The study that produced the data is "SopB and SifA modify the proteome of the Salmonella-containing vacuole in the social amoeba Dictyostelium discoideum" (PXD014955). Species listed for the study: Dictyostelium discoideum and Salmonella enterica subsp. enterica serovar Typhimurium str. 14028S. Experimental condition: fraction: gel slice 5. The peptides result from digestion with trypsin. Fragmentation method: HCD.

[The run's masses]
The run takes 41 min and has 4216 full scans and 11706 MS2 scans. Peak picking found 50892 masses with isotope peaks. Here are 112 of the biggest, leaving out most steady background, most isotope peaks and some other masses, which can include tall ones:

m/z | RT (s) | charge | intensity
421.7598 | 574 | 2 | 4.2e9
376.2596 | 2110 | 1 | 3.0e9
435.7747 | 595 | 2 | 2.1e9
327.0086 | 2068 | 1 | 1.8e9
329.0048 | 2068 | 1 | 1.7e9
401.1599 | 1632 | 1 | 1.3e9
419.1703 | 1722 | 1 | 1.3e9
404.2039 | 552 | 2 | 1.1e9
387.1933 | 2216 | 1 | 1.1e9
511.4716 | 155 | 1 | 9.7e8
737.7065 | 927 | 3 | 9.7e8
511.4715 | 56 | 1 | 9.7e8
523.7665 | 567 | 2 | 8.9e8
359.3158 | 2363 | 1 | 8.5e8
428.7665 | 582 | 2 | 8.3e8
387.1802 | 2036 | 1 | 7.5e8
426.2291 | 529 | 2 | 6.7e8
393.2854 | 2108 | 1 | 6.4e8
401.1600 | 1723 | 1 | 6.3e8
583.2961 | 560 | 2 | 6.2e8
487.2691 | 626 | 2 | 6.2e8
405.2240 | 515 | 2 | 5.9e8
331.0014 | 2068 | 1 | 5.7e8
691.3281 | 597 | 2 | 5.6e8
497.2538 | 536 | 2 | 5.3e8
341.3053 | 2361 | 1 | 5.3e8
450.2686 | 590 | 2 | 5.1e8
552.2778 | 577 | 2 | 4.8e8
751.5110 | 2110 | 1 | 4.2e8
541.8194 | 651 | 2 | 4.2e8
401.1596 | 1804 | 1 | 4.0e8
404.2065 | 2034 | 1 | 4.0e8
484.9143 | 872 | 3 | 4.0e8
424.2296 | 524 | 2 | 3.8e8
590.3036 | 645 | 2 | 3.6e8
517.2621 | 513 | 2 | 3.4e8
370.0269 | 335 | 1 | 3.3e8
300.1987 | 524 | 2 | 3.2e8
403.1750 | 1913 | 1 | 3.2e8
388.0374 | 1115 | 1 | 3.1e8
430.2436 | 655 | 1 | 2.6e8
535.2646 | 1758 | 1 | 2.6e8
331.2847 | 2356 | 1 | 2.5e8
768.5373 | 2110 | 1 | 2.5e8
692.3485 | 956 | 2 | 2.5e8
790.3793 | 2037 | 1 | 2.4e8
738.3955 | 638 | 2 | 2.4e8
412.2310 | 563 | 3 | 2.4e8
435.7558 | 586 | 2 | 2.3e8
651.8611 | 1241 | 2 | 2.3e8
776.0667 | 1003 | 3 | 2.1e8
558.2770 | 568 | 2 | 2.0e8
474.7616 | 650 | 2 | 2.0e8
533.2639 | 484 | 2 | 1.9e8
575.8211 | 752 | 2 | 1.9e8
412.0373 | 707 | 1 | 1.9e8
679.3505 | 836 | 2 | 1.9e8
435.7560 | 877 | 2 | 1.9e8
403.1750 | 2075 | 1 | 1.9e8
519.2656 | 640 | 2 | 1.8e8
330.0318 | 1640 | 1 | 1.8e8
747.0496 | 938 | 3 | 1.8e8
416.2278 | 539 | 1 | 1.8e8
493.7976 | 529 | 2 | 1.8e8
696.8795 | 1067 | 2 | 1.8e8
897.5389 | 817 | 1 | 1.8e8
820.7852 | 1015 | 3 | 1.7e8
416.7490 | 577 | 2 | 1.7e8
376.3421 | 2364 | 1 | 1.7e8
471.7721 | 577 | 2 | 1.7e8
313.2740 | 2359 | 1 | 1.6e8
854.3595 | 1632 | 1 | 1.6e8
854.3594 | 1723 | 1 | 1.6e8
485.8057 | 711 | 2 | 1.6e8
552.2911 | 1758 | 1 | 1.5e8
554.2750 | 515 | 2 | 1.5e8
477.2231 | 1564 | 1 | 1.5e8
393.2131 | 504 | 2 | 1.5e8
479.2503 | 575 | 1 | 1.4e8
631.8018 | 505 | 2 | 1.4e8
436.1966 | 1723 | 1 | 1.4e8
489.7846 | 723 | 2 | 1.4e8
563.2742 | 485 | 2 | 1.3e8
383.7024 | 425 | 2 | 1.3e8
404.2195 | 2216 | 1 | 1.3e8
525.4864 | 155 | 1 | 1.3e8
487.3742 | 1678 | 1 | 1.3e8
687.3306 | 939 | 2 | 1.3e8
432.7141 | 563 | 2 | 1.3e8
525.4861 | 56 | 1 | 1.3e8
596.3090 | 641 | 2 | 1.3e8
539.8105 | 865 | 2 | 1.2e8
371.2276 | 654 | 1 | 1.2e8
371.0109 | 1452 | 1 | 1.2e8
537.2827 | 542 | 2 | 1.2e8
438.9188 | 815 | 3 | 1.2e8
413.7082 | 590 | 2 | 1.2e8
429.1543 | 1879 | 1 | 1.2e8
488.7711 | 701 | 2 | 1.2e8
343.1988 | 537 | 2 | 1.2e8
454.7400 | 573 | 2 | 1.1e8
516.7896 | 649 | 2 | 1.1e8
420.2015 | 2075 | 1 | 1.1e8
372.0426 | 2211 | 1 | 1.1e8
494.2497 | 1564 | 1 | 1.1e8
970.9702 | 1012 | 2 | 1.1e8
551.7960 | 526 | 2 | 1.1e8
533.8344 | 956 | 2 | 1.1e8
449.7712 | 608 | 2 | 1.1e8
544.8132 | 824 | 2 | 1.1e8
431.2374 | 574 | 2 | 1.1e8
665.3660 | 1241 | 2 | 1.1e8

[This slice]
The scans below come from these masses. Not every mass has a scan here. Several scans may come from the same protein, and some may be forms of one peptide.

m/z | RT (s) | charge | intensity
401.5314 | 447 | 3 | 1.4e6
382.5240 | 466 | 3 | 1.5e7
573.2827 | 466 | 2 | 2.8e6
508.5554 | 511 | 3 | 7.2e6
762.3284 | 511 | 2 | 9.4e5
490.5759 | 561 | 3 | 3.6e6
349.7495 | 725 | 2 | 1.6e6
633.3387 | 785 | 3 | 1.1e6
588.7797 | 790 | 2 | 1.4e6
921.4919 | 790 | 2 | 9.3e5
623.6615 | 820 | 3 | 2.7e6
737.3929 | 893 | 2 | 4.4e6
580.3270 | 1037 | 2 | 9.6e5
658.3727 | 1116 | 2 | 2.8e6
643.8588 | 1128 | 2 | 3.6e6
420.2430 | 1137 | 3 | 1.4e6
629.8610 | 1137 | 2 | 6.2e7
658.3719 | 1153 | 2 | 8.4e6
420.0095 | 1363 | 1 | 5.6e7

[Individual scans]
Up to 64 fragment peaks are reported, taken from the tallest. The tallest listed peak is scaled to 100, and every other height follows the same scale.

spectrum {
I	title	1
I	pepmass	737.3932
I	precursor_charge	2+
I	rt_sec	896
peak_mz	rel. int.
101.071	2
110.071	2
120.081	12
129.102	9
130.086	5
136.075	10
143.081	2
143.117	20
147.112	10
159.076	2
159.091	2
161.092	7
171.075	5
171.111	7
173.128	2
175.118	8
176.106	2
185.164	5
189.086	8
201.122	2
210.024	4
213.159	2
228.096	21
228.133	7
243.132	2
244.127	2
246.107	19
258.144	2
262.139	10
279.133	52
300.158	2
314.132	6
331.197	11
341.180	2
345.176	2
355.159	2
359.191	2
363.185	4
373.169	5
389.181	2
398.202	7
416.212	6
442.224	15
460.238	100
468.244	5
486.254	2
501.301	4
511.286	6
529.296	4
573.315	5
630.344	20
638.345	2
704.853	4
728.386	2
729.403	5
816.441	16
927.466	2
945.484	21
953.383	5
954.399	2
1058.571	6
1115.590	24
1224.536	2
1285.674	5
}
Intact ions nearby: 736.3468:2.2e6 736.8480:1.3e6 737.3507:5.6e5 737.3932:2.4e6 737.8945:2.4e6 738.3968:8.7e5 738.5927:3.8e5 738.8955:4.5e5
Explained peaks: 147.112 y1, 262.139 y2, 363.185 y3, 460.238 y4, 573.315 y5, 630.344 y6, 729.403 y7, 816.441 y8, 945.484 y9, 1058.571 y10, 1115.590 y11, 189.086 b2, 246.107 b3, 359.191 b4, 416.212 b5, 529.296 b6, 129.102 y1-H2O, 130.086 y1-NH3, 244.127 y2-H2O, 345.176 y3-H2O, 442.224 y4-H2O, 927.466 y9-H2O, 171.075 b2-H2O, 228.096 b3-H2O, 341.180 b4-H2O, 398.202 b5-H2O, 511.286 b6-H2O, 161.092 a2, 331.197 a4, 501.301 a6, 728.386 precursor-H2O 2+, 143.117 internal-GL-CO, 171.111 internal-GL, 228.133 internal-GLG, 243.132 internal-LE, 258.144 internal-SGL, 314.132 internal-PTD, 373.169 internal-ESVG
Candidate: TSGLGLESVGIPTDK
Chance of being right: 99%
Source protein: Dihydrolipoyl dehydrogenase, mitochondrial (lpd, Q54EW8)

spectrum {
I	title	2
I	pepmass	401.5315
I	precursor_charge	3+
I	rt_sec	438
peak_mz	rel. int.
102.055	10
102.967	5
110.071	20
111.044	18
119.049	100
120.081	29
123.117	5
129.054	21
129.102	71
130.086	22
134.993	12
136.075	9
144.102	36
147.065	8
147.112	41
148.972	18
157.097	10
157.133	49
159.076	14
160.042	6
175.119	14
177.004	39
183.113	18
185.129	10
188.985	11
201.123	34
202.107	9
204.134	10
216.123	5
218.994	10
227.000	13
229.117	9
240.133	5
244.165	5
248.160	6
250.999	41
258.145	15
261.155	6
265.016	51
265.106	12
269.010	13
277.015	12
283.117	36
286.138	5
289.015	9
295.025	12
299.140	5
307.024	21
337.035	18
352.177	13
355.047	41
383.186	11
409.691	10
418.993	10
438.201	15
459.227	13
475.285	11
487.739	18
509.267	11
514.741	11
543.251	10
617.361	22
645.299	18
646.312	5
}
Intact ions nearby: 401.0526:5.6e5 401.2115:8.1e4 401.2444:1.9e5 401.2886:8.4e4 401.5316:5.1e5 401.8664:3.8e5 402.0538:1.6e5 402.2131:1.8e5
Explained peaks: 147.112 y1, 248.160 y2, 509.267 y4, 352.177 y5 2+, 409.691 y6 2+, 438.201 y7 2+, 487.739 y8 2+, 229.117 b2, 129.102 y1-H2O, 130.086 y1-NH3, 543.251 y9-H2O 2+, 201.123 a2, 286.138 internal-EVG, 102.055 imm E, 110.071 imm H, 120.081 imm F
Candidate: VEVGDH[Carbamidomethyl]FNTK
Chance of being right: 55%
Not ruled out: [Carbamidomethyl]-VEVGDHFNTK (confidence 10%); VEVGD[Carbamidomethyl]HFNTK (confidence 5%)
Same sequence; the site is what is uncertain.
Source protein: Dihydrolipoyl dehydrogenase, mitochondrial (lpd, Q54EW8), if the peptide is right

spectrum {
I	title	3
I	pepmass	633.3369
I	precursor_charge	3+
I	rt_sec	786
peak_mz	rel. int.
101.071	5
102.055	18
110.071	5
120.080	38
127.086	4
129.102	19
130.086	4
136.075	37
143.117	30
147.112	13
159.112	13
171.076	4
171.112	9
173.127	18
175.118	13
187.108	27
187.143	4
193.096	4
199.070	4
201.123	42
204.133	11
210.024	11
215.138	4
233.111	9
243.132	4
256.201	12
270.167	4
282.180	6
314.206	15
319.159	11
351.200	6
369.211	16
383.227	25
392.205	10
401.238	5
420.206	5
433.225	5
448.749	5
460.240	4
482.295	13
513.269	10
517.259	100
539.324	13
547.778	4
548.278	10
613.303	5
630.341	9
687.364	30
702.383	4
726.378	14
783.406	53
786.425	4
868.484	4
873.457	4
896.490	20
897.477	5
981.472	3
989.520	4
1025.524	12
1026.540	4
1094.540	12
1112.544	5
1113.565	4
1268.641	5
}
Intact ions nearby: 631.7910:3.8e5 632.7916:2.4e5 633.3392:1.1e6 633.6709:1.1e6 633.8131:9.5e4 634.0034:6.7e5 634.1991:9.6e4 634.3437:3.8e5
Compared with scan 1, this peptide measures about 424.22 Da heavier. Recurring here: that scan's y1. Moved by the same mass: that scan's b2 to 613.303 (b6 here), b4 to 783.406 (b8 here).
Explained peaks: 147.112 y1, 319.159 y2, 420.206 y3, 517.259 y4, 630.341 y5, 687.364 y6, 786.425 y7, 873.457 y8, 613.303 b6, 726.378 b7, 783.406 b8, 392.205 b8 2+, 896.490 b9, 448.749 b9 2+, 1025.524 b10, 513.269 b10 2+, 1268.641 b13, 129.102 y1-H2O, 130.086 y1-NH3, 1094.540 b11-H2O, 547.778 b11-H2O 2+, 548.278 b11-NH3 2+, 143.117 internal-GL-CO, 159.112 internal-SV-CO, 171.112 internal-GL, 187.108 internal-SV, 215.138 internal-LE-CO, 243.132 internal-LE, 369.211 internal-GIPT, 102.055 imm E
Candidate: RPNTSGLGLESVGIPTD[Carbamidomethyl]K
Chance of being right: 75%
Source protein: Dihydrolipoyl dehydrogenase, mitochondrial (lpd, Q54EW8), if the peptide is right

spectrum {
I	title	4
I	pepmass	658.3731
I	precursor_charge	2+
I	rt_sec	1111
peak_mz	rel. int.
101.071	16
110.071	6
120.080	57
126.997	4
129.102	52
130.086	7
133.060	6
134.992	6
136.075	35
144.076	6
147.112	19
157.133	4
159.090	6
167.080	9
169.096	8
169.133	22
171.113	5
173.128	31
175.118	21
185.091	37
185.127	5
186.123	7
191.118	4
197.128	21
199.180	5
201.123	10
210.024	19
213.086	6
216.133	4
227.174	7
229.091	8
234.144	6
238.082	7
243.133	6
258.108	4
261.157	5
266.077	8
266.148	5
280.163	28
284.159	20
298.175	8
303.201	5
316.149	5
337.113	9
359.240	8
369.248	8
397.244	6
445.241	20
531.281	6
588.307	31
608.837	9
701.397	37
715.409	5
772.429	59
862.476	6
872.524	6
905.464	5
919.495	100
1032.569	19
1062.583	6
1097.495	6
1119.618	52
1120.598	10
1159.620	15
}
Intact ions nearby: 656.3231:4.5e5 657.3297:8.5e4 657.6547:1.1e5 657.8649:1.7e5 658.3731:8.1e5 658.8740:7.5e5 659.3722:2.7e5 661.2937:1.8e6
Explained peaks: 175.118 y1, 359.240 y3, 531.281 y4, 588.307 y5, 701.397 y6, 772.429 y7, 919.495 y8, 1032.569 y9, 1119.618 y10, 608.837 y11 2+, 197.128 b2, 284.159 b3, 397.244 b4, 266.148 b3-H2O, 169.133 a2, 369.248 a4, 157.133 internal-AI-CO, 167.080 internal-PS-H2O, 171.113 internal-IG, 173.128 internal-SI-CO, 185.091 internal-PS, 185.127 internal-AI, 201.123 internal-SI, 261.157 internal-IF, 280.163 internal-PSI-H2O, 298.175 internal-PSI, 445.241 internal-PSIF, 120.080 imm F
Candidate: VPSIFAIGD[Carbamidomethyl]AIR
Chance of being right: 80%
Source protein: Dihydrolipoyl dehydrogenase, mitochondrial (lpd, Q54EW8), if the peptide is right

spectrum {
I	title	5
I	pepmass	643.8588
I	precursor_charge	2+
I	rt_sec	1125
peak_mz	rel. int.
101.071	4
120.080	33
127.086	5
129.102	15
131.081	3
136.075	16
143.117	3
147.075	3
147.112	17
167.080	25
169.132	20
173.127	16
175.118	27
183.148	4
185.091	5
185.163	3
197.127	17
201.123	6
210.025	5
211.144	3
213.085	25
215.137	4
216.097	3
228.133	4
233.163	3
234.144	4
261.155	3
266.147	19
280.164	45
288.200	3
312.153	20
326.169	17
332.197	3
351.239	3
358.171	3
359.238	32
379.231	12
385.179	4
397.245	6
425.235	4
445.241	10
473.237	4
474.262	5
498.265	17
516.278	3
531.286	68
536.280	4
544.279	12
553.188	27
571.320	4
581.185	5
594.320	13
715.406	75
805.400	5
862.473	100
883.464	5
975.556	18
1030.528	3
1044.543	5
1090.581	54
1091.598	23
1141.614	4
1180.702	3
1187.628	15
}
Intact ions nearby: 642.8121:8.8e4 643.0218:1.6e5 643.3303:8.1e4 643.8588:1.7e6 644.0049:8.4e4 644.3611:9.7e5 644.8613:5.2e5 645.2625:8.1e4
Explained peaks: 175.118 y1, 288.200 y2, 359.238 y3, 474.262 y4, 531.286 y5, 715.406 y7, 862.473 y8, 975.556 y9, 1090.581 y10, 1187.628 y11, 594.320 y11 2+, 197.127 b2, 312.153 b3, 425.235 b4, 169.132 a2, 397.245 a4, 185.091 internal-PS[Formyl]-CO, 213.085 internal-PS[Formyl], 326.169 internal-PS[Formyl]I, 332.197 internal-IFA, 473.237 internal-PS[Formyl]IF, 120.080 imm F
Candidate: VPS[Formyl]IFAIGDAIR
Chance of being right: 90%
Source protein: Dihydrolipoyl dehydrogenase, mitochondrial (lpd, Q54EW8)

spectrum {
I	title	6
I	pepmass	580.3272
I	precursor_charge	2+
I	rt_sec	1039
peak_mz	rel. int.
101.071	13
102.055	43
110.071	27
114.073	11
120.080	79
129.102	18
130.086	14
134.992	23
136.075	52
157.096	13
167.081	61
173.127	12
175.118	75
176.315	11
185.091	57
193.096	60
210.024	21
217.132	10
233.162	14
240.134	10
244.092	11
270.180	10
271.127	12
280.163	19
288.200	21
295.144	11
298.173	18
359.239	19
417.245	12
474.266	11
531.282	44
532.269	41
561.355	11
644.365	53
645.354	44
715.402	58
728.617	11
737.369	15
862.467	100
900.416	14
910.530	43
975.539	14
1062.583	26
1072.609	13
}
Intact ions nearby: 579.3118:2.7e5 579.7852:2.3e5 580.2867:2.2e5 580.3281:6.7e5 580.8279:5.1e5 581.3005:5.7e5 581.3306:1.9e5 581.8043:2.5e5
Against scan 5, the neutral mass is about 127.06 Da lighter. Shared peaks include that scan's y1, y2, y3, y4, y5, y7, y8 and y9. Shifted by that mass: scan 5's b3 to 185.091 (b2 here), b4 to 298.173 (b3 here).
Explained peaks: 175.118 y1, 288.200 y2, 359.239 y3, 474.266 y4, 531.282 y5, 644.365 y6, 715.402 y7, 862.467 y8, 975.539 y9, 1062.583 y10, 185.091 b2, 298.173 b3, 167.081 b2-H2O, 280.163 b3-H2O, 157.096 a2, 270.180 a3, 244.092 internal-GDA, 120.080 imm F
Candidate: PSIFAIGDAIR
Chance of being right: 99%
Source protein: Dihydrolipoyl dehydrogenase, mitochondrial (lpd, Q54EW8)

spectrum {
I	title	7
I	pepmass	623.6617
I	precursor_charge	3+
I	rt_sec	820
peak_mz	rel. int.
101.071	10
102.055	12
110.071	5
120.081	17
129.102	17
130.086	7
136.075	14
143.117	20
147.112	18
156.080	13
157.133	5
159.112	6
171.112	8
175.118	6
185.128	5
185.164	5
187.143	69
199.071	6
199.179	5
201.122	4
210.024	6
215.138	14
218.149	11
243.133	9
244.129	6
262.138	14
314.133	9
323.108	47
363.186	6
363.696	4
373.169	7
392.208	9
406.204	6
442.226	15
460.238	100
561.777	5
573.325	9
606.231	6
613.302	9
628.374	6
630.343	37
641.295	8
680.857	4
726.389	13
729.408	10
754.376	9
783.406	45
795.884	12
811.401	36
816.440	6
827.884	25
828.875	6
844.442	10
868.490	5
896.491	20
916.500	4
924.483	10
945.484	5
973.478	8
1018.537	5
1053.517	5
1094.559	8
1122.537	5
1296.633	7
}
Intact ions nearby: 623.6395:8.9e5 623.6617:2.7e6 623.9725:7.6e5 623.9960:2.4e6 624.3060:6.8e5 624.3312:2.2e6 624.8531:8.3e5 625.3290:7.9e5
Against scan 1, the neutral mass is about 395.19 Da heavier. Recurring here: that scan's y1, y2, y3, y4, y5, y6 and y7.
Explained peaks: 147.112 y1, 262.138 y2, 363.186 y3, 460.238 y4, 573.325 y5, 630.343 y6, 729.408 y7, 844.442 y8, 973.478 y9, 613.302 b6, 726.389 b7, 363.696 b7 2+, 783.406 b8, 392.208 b8 2+, 896.491 b9, 129.102 y1-H2O, 130.086 y1-NH3, 244.129 y2-H2O, 442.226 y4-H2O, 561.777 b11-H2O 2+, 868.490 a9, 143.117 internal-GL-CO, 171.112 internal-GL, 215.138 internal-LE-CO, 243.133 internal-LE, 314.133 internal-PTD, 102.055 imm E
Candidate: RPNTSGLGLES[Formyl]VGIPTDK
Chance of being right: 65%
Not ruled out: RPNTS[Formyl]GLGLESVGIPTDK (confidence 5%)
Same sequence; the site is what is uncertain.
Source protein: Dihydrolipoyl dehydrogenase, mitochondrial (lpd, Q54EW8), if the peptide is right

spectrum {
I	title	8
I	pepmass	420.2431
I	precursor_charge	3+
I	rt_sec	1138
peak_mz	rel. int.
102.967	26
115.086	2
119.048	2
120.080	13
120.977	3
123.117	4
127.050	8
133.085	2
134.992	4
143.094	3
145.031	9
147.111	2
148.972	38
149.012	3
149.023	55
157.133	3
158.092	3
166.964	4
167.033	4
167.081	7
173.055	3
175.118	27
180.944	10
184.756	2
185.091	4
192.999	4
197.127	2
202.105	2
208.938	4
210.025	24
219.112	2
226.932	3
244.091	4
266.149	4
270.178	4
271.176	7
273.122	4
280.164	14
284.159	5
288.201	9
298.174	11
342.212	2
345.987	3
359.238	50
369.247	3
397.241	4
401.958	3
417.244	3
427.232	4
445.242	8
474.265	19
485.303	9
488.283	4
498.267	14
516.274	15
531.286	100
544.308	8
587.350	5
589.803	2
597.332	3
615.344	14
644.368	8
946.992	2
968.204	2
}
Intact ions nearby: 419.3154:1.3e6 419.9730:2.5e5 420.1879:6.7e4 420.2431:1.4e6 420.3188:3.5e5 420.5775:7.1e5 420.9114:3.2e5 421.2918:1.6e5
Against scan 5, this peptide measures about 28.00 Da lighter. Shared peaks include that scan's b2, y1, y2, y3, y4 and y5. Shifted by that mass: that scan's b3 to 284.159, b4 to 397.241.
Explained peaks: 175.118 y1, 288.201 y2, 359.238 y3, 474.265 y4, 531.286 y5, 266.149 y5 2+, 644.368 y6, 488.283 y9 2+, 197.127 b2, 284.159 b3, 397.241 b4, 544.308 b5, 615.344 b6, 158.092 y1-NH3, 271.176 y2-NH3, 342.212 y3-NH3, 597.332 b6-H2O, 369.247 a4, 587.350 a6, 167.081 internal-PS-H2O, 173.055 internal-GD, 185.091 internal-PS, 219.112 internal-FA, 244.091 internal-GDA, 280.164 internal-PSI-H2O, 298.174 internal-PSI, 445.242 internal-PSIF, 120.080 imm F
Candidate: VPSIFAIGDAIR
Chance of being right: 99%
Source protein: Dihydrolipoyl dehydrogenase, mitochondrial (lpd, Q54EW8)

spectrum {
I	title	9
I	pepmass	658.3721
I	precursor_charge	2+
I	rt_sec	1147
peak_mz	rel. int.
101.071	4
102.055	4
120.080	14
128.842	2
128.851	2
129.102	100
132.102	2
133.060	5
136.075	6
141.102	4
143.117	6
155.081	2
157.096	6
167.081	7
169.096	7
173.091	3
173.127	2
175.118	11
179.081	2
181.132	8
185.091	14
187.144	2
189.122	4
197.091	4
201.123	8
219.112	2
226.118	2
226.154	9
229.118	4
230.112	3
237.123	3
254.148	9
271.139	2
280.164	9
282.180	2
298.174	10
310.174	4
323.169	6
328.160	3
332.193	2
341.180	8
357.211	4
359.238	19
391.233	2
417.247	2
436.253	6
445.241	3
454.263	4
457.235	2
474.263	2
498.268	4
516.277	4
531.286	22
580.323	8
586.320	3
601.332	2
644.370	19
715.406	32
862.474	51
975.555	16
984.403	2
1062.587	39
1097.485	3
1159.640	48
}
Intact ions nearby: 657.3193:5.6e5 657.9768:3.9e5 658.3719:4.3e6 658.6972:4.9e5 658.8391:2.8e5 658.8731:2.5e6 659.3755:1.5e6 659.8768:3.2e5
Relative to scan 8, the neutral mass is about 57.02 Da heavier. The peaks in common include scan 8's y1, y3, y4, y5 and y6. Moved by the same mass: scan 8's b2 to 254.148, b3 to 341.180, b4 to 454.263, b5 to 601.332.
Explained peaks: 175.118 y1, 359.238 y3, 474.263 y4, 531.286 y5, 644.370 y6, 715.406 y7, 862.474 y8, 975.555 y9, 1062.587 y10, 1159.640 y11, 580.323 y11 2+, 157.096 b1, 254.148 b2, 341.180 b3, 454.263 b4, 601.332 b5, 457.235 y4-NH3, 323.169 b3-H2O, 436.253 b4-H2O, 129.102 a1, 226.154 a2, 167.081 internal-PS-H2O, 173.127 internal-SI-CO, 185.091 internal-PS, 201.123 internal-SI, 219.112 internal-FA, 280.164 internal-PSI-H2O, 298.174 internal-PSI, 332.193 internal-IFA, 445.241 internal-PSIF, 516.277 internal-PSIFA, 120.080 imm F
Candidate: [Carbamidomethyl]-VPSIFAIGDAIR
Chance of being right: 85%
Source protein: Dihydrolipoyl dehydrogenase, mitochondrial (lpd, Q54EW8)

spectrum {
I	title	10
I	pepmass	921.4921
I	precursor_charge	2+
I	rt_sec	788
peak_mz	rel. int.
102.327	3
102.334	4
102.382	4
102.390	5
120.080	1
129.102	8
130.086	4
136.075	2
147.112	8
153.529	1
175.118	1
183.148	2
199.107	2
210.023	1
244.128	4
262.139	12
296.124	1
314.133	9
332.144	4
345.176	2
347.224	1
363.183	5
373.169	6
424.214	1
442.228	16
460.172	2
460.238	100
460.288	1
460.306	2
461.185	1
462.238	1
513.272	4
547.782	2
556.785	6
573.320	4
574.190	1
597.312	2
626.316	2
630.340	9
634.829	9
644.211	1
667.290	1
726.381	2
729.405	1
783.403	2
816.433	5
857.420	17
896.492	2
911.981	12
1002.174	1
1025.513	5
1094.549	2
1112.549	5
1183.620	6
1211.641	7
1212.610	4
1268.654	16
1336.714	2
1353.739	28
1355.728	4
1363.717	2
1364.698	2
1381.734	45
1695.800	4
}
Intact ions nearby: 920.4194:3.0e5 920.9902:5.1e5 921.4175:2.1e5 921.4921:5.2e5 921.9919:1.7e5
Explained peaks: 147.112 y1, 262.139 y2, 363.183 y3, 460.238 y4, 573.320 y5, 630.340 y6, 729.405 y7, 816.433 y8, 726.381 b7, 783.403 b8, 896.492 b9, 1025.513 b10, 513.272 b10 2+, 1112.549 b11, 556.785 b11 2+, 1211.641 b12, 1268.654 b13, 634.829 b13 2+, 1381.734 b14, 129.102 y1-H2O, 130.086 y1-NH3, 244.128 y2-H2O, 345.176 y3-H2O, 442.228 y4-H2O, 1094.549 b11-H2O, 547.782 b11-H2O 2+, 597.312 b12-H2O 2+, 626.316 b13-NH3 2+, 1363.717 b14-H2O, 1364.698 b14-NH3, 1353.739 a14, 911.981 precursor-H2O 2+, 199.107 internal-PT, 296.124 internal-PTD-H2O, 314.133 internal-PTD, 373.169 internal-ESVG
Candidate: RPNTSGLGLESVGIPTDK via the M+1 peak
Chance of being right: 99%
Source protein: Dihydrolipoyl dehydrogenase, mitochondrial (lpd, Q54EW8)

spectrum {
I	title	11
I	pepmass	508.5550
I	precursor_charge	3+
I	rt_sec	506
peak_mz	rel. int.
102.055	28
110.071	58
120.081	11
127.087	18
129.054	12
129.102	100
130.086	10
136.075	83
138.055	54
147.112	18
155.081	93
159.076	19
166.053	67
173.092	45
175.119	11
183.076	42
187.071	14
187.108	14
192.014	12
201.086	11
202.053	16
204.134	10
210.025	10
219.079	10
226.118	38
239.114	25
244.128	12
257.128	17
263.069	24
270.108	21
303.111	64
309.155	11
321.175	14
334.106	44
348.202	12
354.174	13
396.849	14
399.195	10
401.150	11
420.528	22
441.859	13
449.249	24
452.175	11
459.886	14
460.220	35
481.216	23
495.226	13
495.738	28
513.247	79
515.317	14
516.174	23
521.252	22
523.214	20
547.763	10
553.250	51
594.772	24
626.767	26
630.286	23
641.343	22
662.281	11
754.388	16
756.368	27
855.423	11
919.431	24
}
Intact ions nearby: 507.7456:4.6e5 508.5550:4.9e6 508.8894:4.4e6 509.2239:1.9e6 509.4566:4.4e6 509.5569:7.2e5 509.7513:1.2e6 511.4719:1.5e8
Explained peaks: 166.053 y1, 303.111 y2, 513.247 y4, 257.128 y4 2+, 641.343 y5, 321.175 y5 2+, 756.368 y6, 919.431 y7, 460.220 y7 2+, 495.738 y8 2+, 553.250 y9 2+, 626.767 y10 2+, 662.281 y11 2+, 441.859 y11 3+, 201.086 b2, 239.114 y2-CH4SO, 449.249 y4-CH4SO, 521.252 y9-CH4SO 2+, 594.772 y10-CH4SO 2+, 630.286 y11-CH4SO 2+, 183.076 b2-H2O, 401.150 b4-H2O, 516.174 b5-H2O, 102.055 a1, 173.092 a2, 244.128 a3, 159.076 internal-DA-CO, 187.071 internal-DA, 219.079 internal-AM[Oxidation], 263.069 internal-M[Oxidation]D, 334.106 internal-AM[Oxidation]D, 348.202 internal-PIH, 110.071 imm H, 136.075 imm Y
Candidate: EAAM[Oxidation]DAYDKPIHM[Oxidation]
Chance of being right: 99%
Source protein: Dihydrolipoyl dehydrogenase, mitochondrial (lpd, Q54EW8)

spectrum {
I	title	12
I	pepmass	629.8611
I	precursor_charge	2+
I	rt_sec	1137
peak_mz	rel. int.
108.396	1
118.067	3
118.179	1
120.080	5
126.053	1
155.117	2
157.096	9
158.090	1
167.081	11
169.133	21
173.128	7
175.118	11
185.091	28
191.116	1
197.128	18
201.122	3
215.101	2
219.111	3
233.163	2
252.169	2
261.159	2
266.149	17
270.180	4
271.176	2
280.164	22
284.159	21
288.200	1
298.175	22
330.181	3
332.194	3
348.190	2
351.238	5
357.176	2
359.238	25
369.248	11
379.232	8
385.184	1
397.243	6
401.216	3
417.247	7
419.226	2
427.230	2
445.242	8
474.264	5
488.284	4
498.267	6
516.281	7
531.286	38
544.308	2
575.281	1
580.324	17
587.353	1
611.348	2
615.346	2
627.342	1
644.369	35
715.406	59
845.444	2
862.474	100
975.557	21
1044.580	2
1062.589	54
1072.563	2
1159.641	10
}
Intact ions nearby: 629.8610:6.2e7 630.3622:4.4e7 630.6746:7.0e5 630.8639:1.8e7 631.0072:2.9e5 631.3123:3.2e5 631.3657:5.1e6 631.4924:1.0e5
The same neutral mass as scan 8, at another charge and at about the same time. Recurring here: scan 8's b6, y1, y2, y3, y4, y5, y6 and y9 2+.
Explained peaks: 175.118 y1, 288.200 y2, 359.238 y3, 474.264 y4, 531.286 y5, 644.369 y6, 715.406 y7, 862.474 y8, 975.557 y9, 488.284 y9 2+, 1062.589 y10, 1159.641 y11, 580.324 y11 2+, 197.128 b2, 284.159 b3, 397.243 b4, 544.308 b5, 615.346 b6, 158.090 y1-NH3, 271.176 y2-NH3, 627.342 y6-NH3, 845.444 y8-NH3, 1044.580 y10-H2O, 266.149 b3-H2O, 379.232 b4-H2O, 169.133 a2, 369.248 a4, 587.353 a6, 157.096 internal-PS-CO, 167.081 internal-PS-H2O, 173.128 internal-SI-CO, 185.091 internal-PS, 191.116 internal-FA-CO, 201.122 internal-SI, 219.111 internal-FA, 233.163 internal-IF-CO, 261.159 internal-IF, 280.164 internal-PSI-H2O, 298.175 internal-PSI, 330.181 internal-SIF-H2O, 332.194 internal-IFA, 348.190 internal-SIF, 357.176 internal-AIGD, 419.226 internal-SIFA, 445.242 internal-PSIF, 516.281 internal-PSIFA, 120.080 imm F
Candidate: VPSIFAIGDAIR
Chance of being right: 99%
Source protein: Dihydrolipoyl dehydrogenase, mitochondrial (lpd, Q54EW8)

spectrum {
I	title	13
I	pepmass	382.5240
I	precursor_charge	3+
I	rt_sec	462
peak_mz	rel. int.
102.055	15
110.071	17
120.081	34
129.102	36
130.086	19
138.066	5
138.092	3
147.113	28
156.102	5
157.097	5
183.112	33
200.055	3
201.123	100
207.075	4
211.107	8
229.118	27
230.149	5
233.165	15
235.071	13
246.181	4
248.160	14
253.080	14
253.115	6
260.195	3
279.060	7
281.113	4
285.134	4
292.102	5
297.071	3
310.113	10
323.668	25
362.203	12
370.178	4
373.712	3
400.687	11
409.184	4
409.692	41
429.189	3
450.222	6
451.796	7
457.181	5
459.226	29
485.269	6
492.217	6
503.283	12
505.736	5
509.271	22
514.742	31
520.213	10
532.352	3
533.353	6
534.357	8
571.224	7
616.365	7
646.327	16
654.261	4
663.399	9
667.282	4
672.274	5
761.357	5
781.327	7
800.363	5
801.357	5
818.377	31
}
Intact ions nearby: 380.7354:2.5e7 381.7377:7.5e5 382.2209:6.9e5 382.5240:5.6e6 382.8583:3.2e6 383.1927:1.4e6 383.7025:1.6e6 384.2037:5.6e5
Explained peaks: 147.113 y1, 248.160 y2, 362.203 y3, 509.271 y4, 646.327 y5, 323.668 y5 2+, 761.357 y6, 818.377 y7, 409.692 y7 2+, 459.226 y8 2+, 229.118 b2, 129.102 y1-H2O, 130.086 y1-NH3, 230.149 y2-H2O, 800.363 y7-H2O, 801.357 y7-NH3, 400.687 y7-H2O 2+, 450.222 y8-H2O 2+, 514.742 y9-H2O 2+, 211.107 b2-H2O, 201.123 a2, 157.097 internal-VG, 285.134 internal-HF, 310.113 internal-GDH, 409.184 internal-VGDH, 457.181 internal-GDHF, 102.055 imm E, 110.071 imm H, 120.081 imm F
Candidate: VEVGDHFNTK
Chance of being right: 99%
Source protein: Dihydrolipoyl dehydrogenase, mitochondrial (lpd, Q54EW8)

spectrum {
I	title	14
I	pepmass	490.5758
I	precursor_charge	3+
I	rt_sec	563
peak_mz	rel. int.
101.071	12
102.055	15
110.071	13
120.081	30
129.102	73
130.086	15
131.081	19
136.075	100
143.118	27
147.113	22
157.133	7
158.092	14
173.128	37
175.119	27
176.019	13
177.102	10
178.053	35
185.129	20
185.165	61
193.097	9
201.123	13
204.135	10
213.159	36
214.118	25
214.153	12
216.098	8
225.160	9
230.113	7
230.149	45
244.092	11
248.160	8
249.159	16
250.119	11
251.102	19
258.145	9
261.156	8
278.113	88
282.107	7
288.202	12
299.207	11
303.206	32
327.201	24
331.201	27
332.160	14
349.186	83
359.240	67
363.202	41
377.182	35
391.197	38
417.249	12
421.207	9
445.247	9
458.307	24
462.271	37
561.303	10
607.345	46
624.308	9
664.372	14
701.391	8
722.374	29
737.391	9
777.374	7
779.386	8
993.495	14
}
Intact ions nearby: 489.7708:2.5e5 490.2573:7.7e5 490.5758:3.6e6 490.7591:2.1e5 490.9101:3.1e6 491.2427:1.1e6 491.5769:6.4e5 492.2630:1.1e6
Explained peaks: none made
Candidate: unidentified

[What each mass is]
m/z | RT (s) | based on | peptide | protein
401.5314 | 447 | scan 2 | VEVGDH[Carbamidomethyl]FNTK (uncertain) | lpd, if the peptide is right
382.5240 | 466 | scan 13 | VEVGDHFNTK | lpd
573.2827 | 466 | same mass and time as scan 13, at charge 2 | VEVGDHFNTK | lpd
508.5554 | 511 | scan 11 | EAAM[Oxidation]DAYDKPIHM[Oxidation] | lpd
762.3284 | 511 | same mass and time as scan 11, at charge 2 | EAAM[Oxidation]DAYDKPIHM[Oxidation] | lpd
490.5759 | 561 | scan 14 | unknown | -
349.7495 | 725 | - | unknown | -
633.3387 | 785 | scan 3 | RPNTSGLGLESVGIPTD[Carbamidomethyl]K (uncertain) | lpd, if the peptide is right
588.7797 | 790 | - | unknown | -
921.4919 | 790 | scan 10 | RPNTSGLGLESVGIPTDK via the M+1 peak | lpd
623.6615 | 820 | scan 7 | RPNTSGLGLES[Formyl]VGIPTDK (uncertain) | lpd, if the peptide is right
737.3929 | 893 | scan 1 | TSGLGLESVGIPTDK | lpd
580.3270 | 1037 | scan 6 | PSIFAIGDAIR | lpd
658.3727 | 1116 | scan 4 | VPSIFAIGD[Carbamidomethyl]AIR (uncertain) | lpd, if the peptide is right
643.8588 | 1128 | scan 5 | VPS[Formyl]IFAIGDAIR | lpd
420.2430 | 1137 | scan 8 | VPSIFAIGDAIR | lpd
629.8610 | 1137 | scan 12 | VPSIFAIGDAIR | lpd
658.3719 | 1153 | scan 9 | [Carbamidomethyl]-VPSIFAIGDAIR | lpd
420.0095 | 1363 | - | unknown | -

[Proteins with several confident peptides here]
- Scans 1, 5, 6, 8, 9, 10, 11, 12 and 13: 6 peptides of Dihydrolipoyl dehydrogenase, mitochondrial (lpd, Q54EW8). These scans cover residues 296-313, 317-338 and 476-488 of its 488 residues. Scans 2, 3, 4 and 7 may belong here too.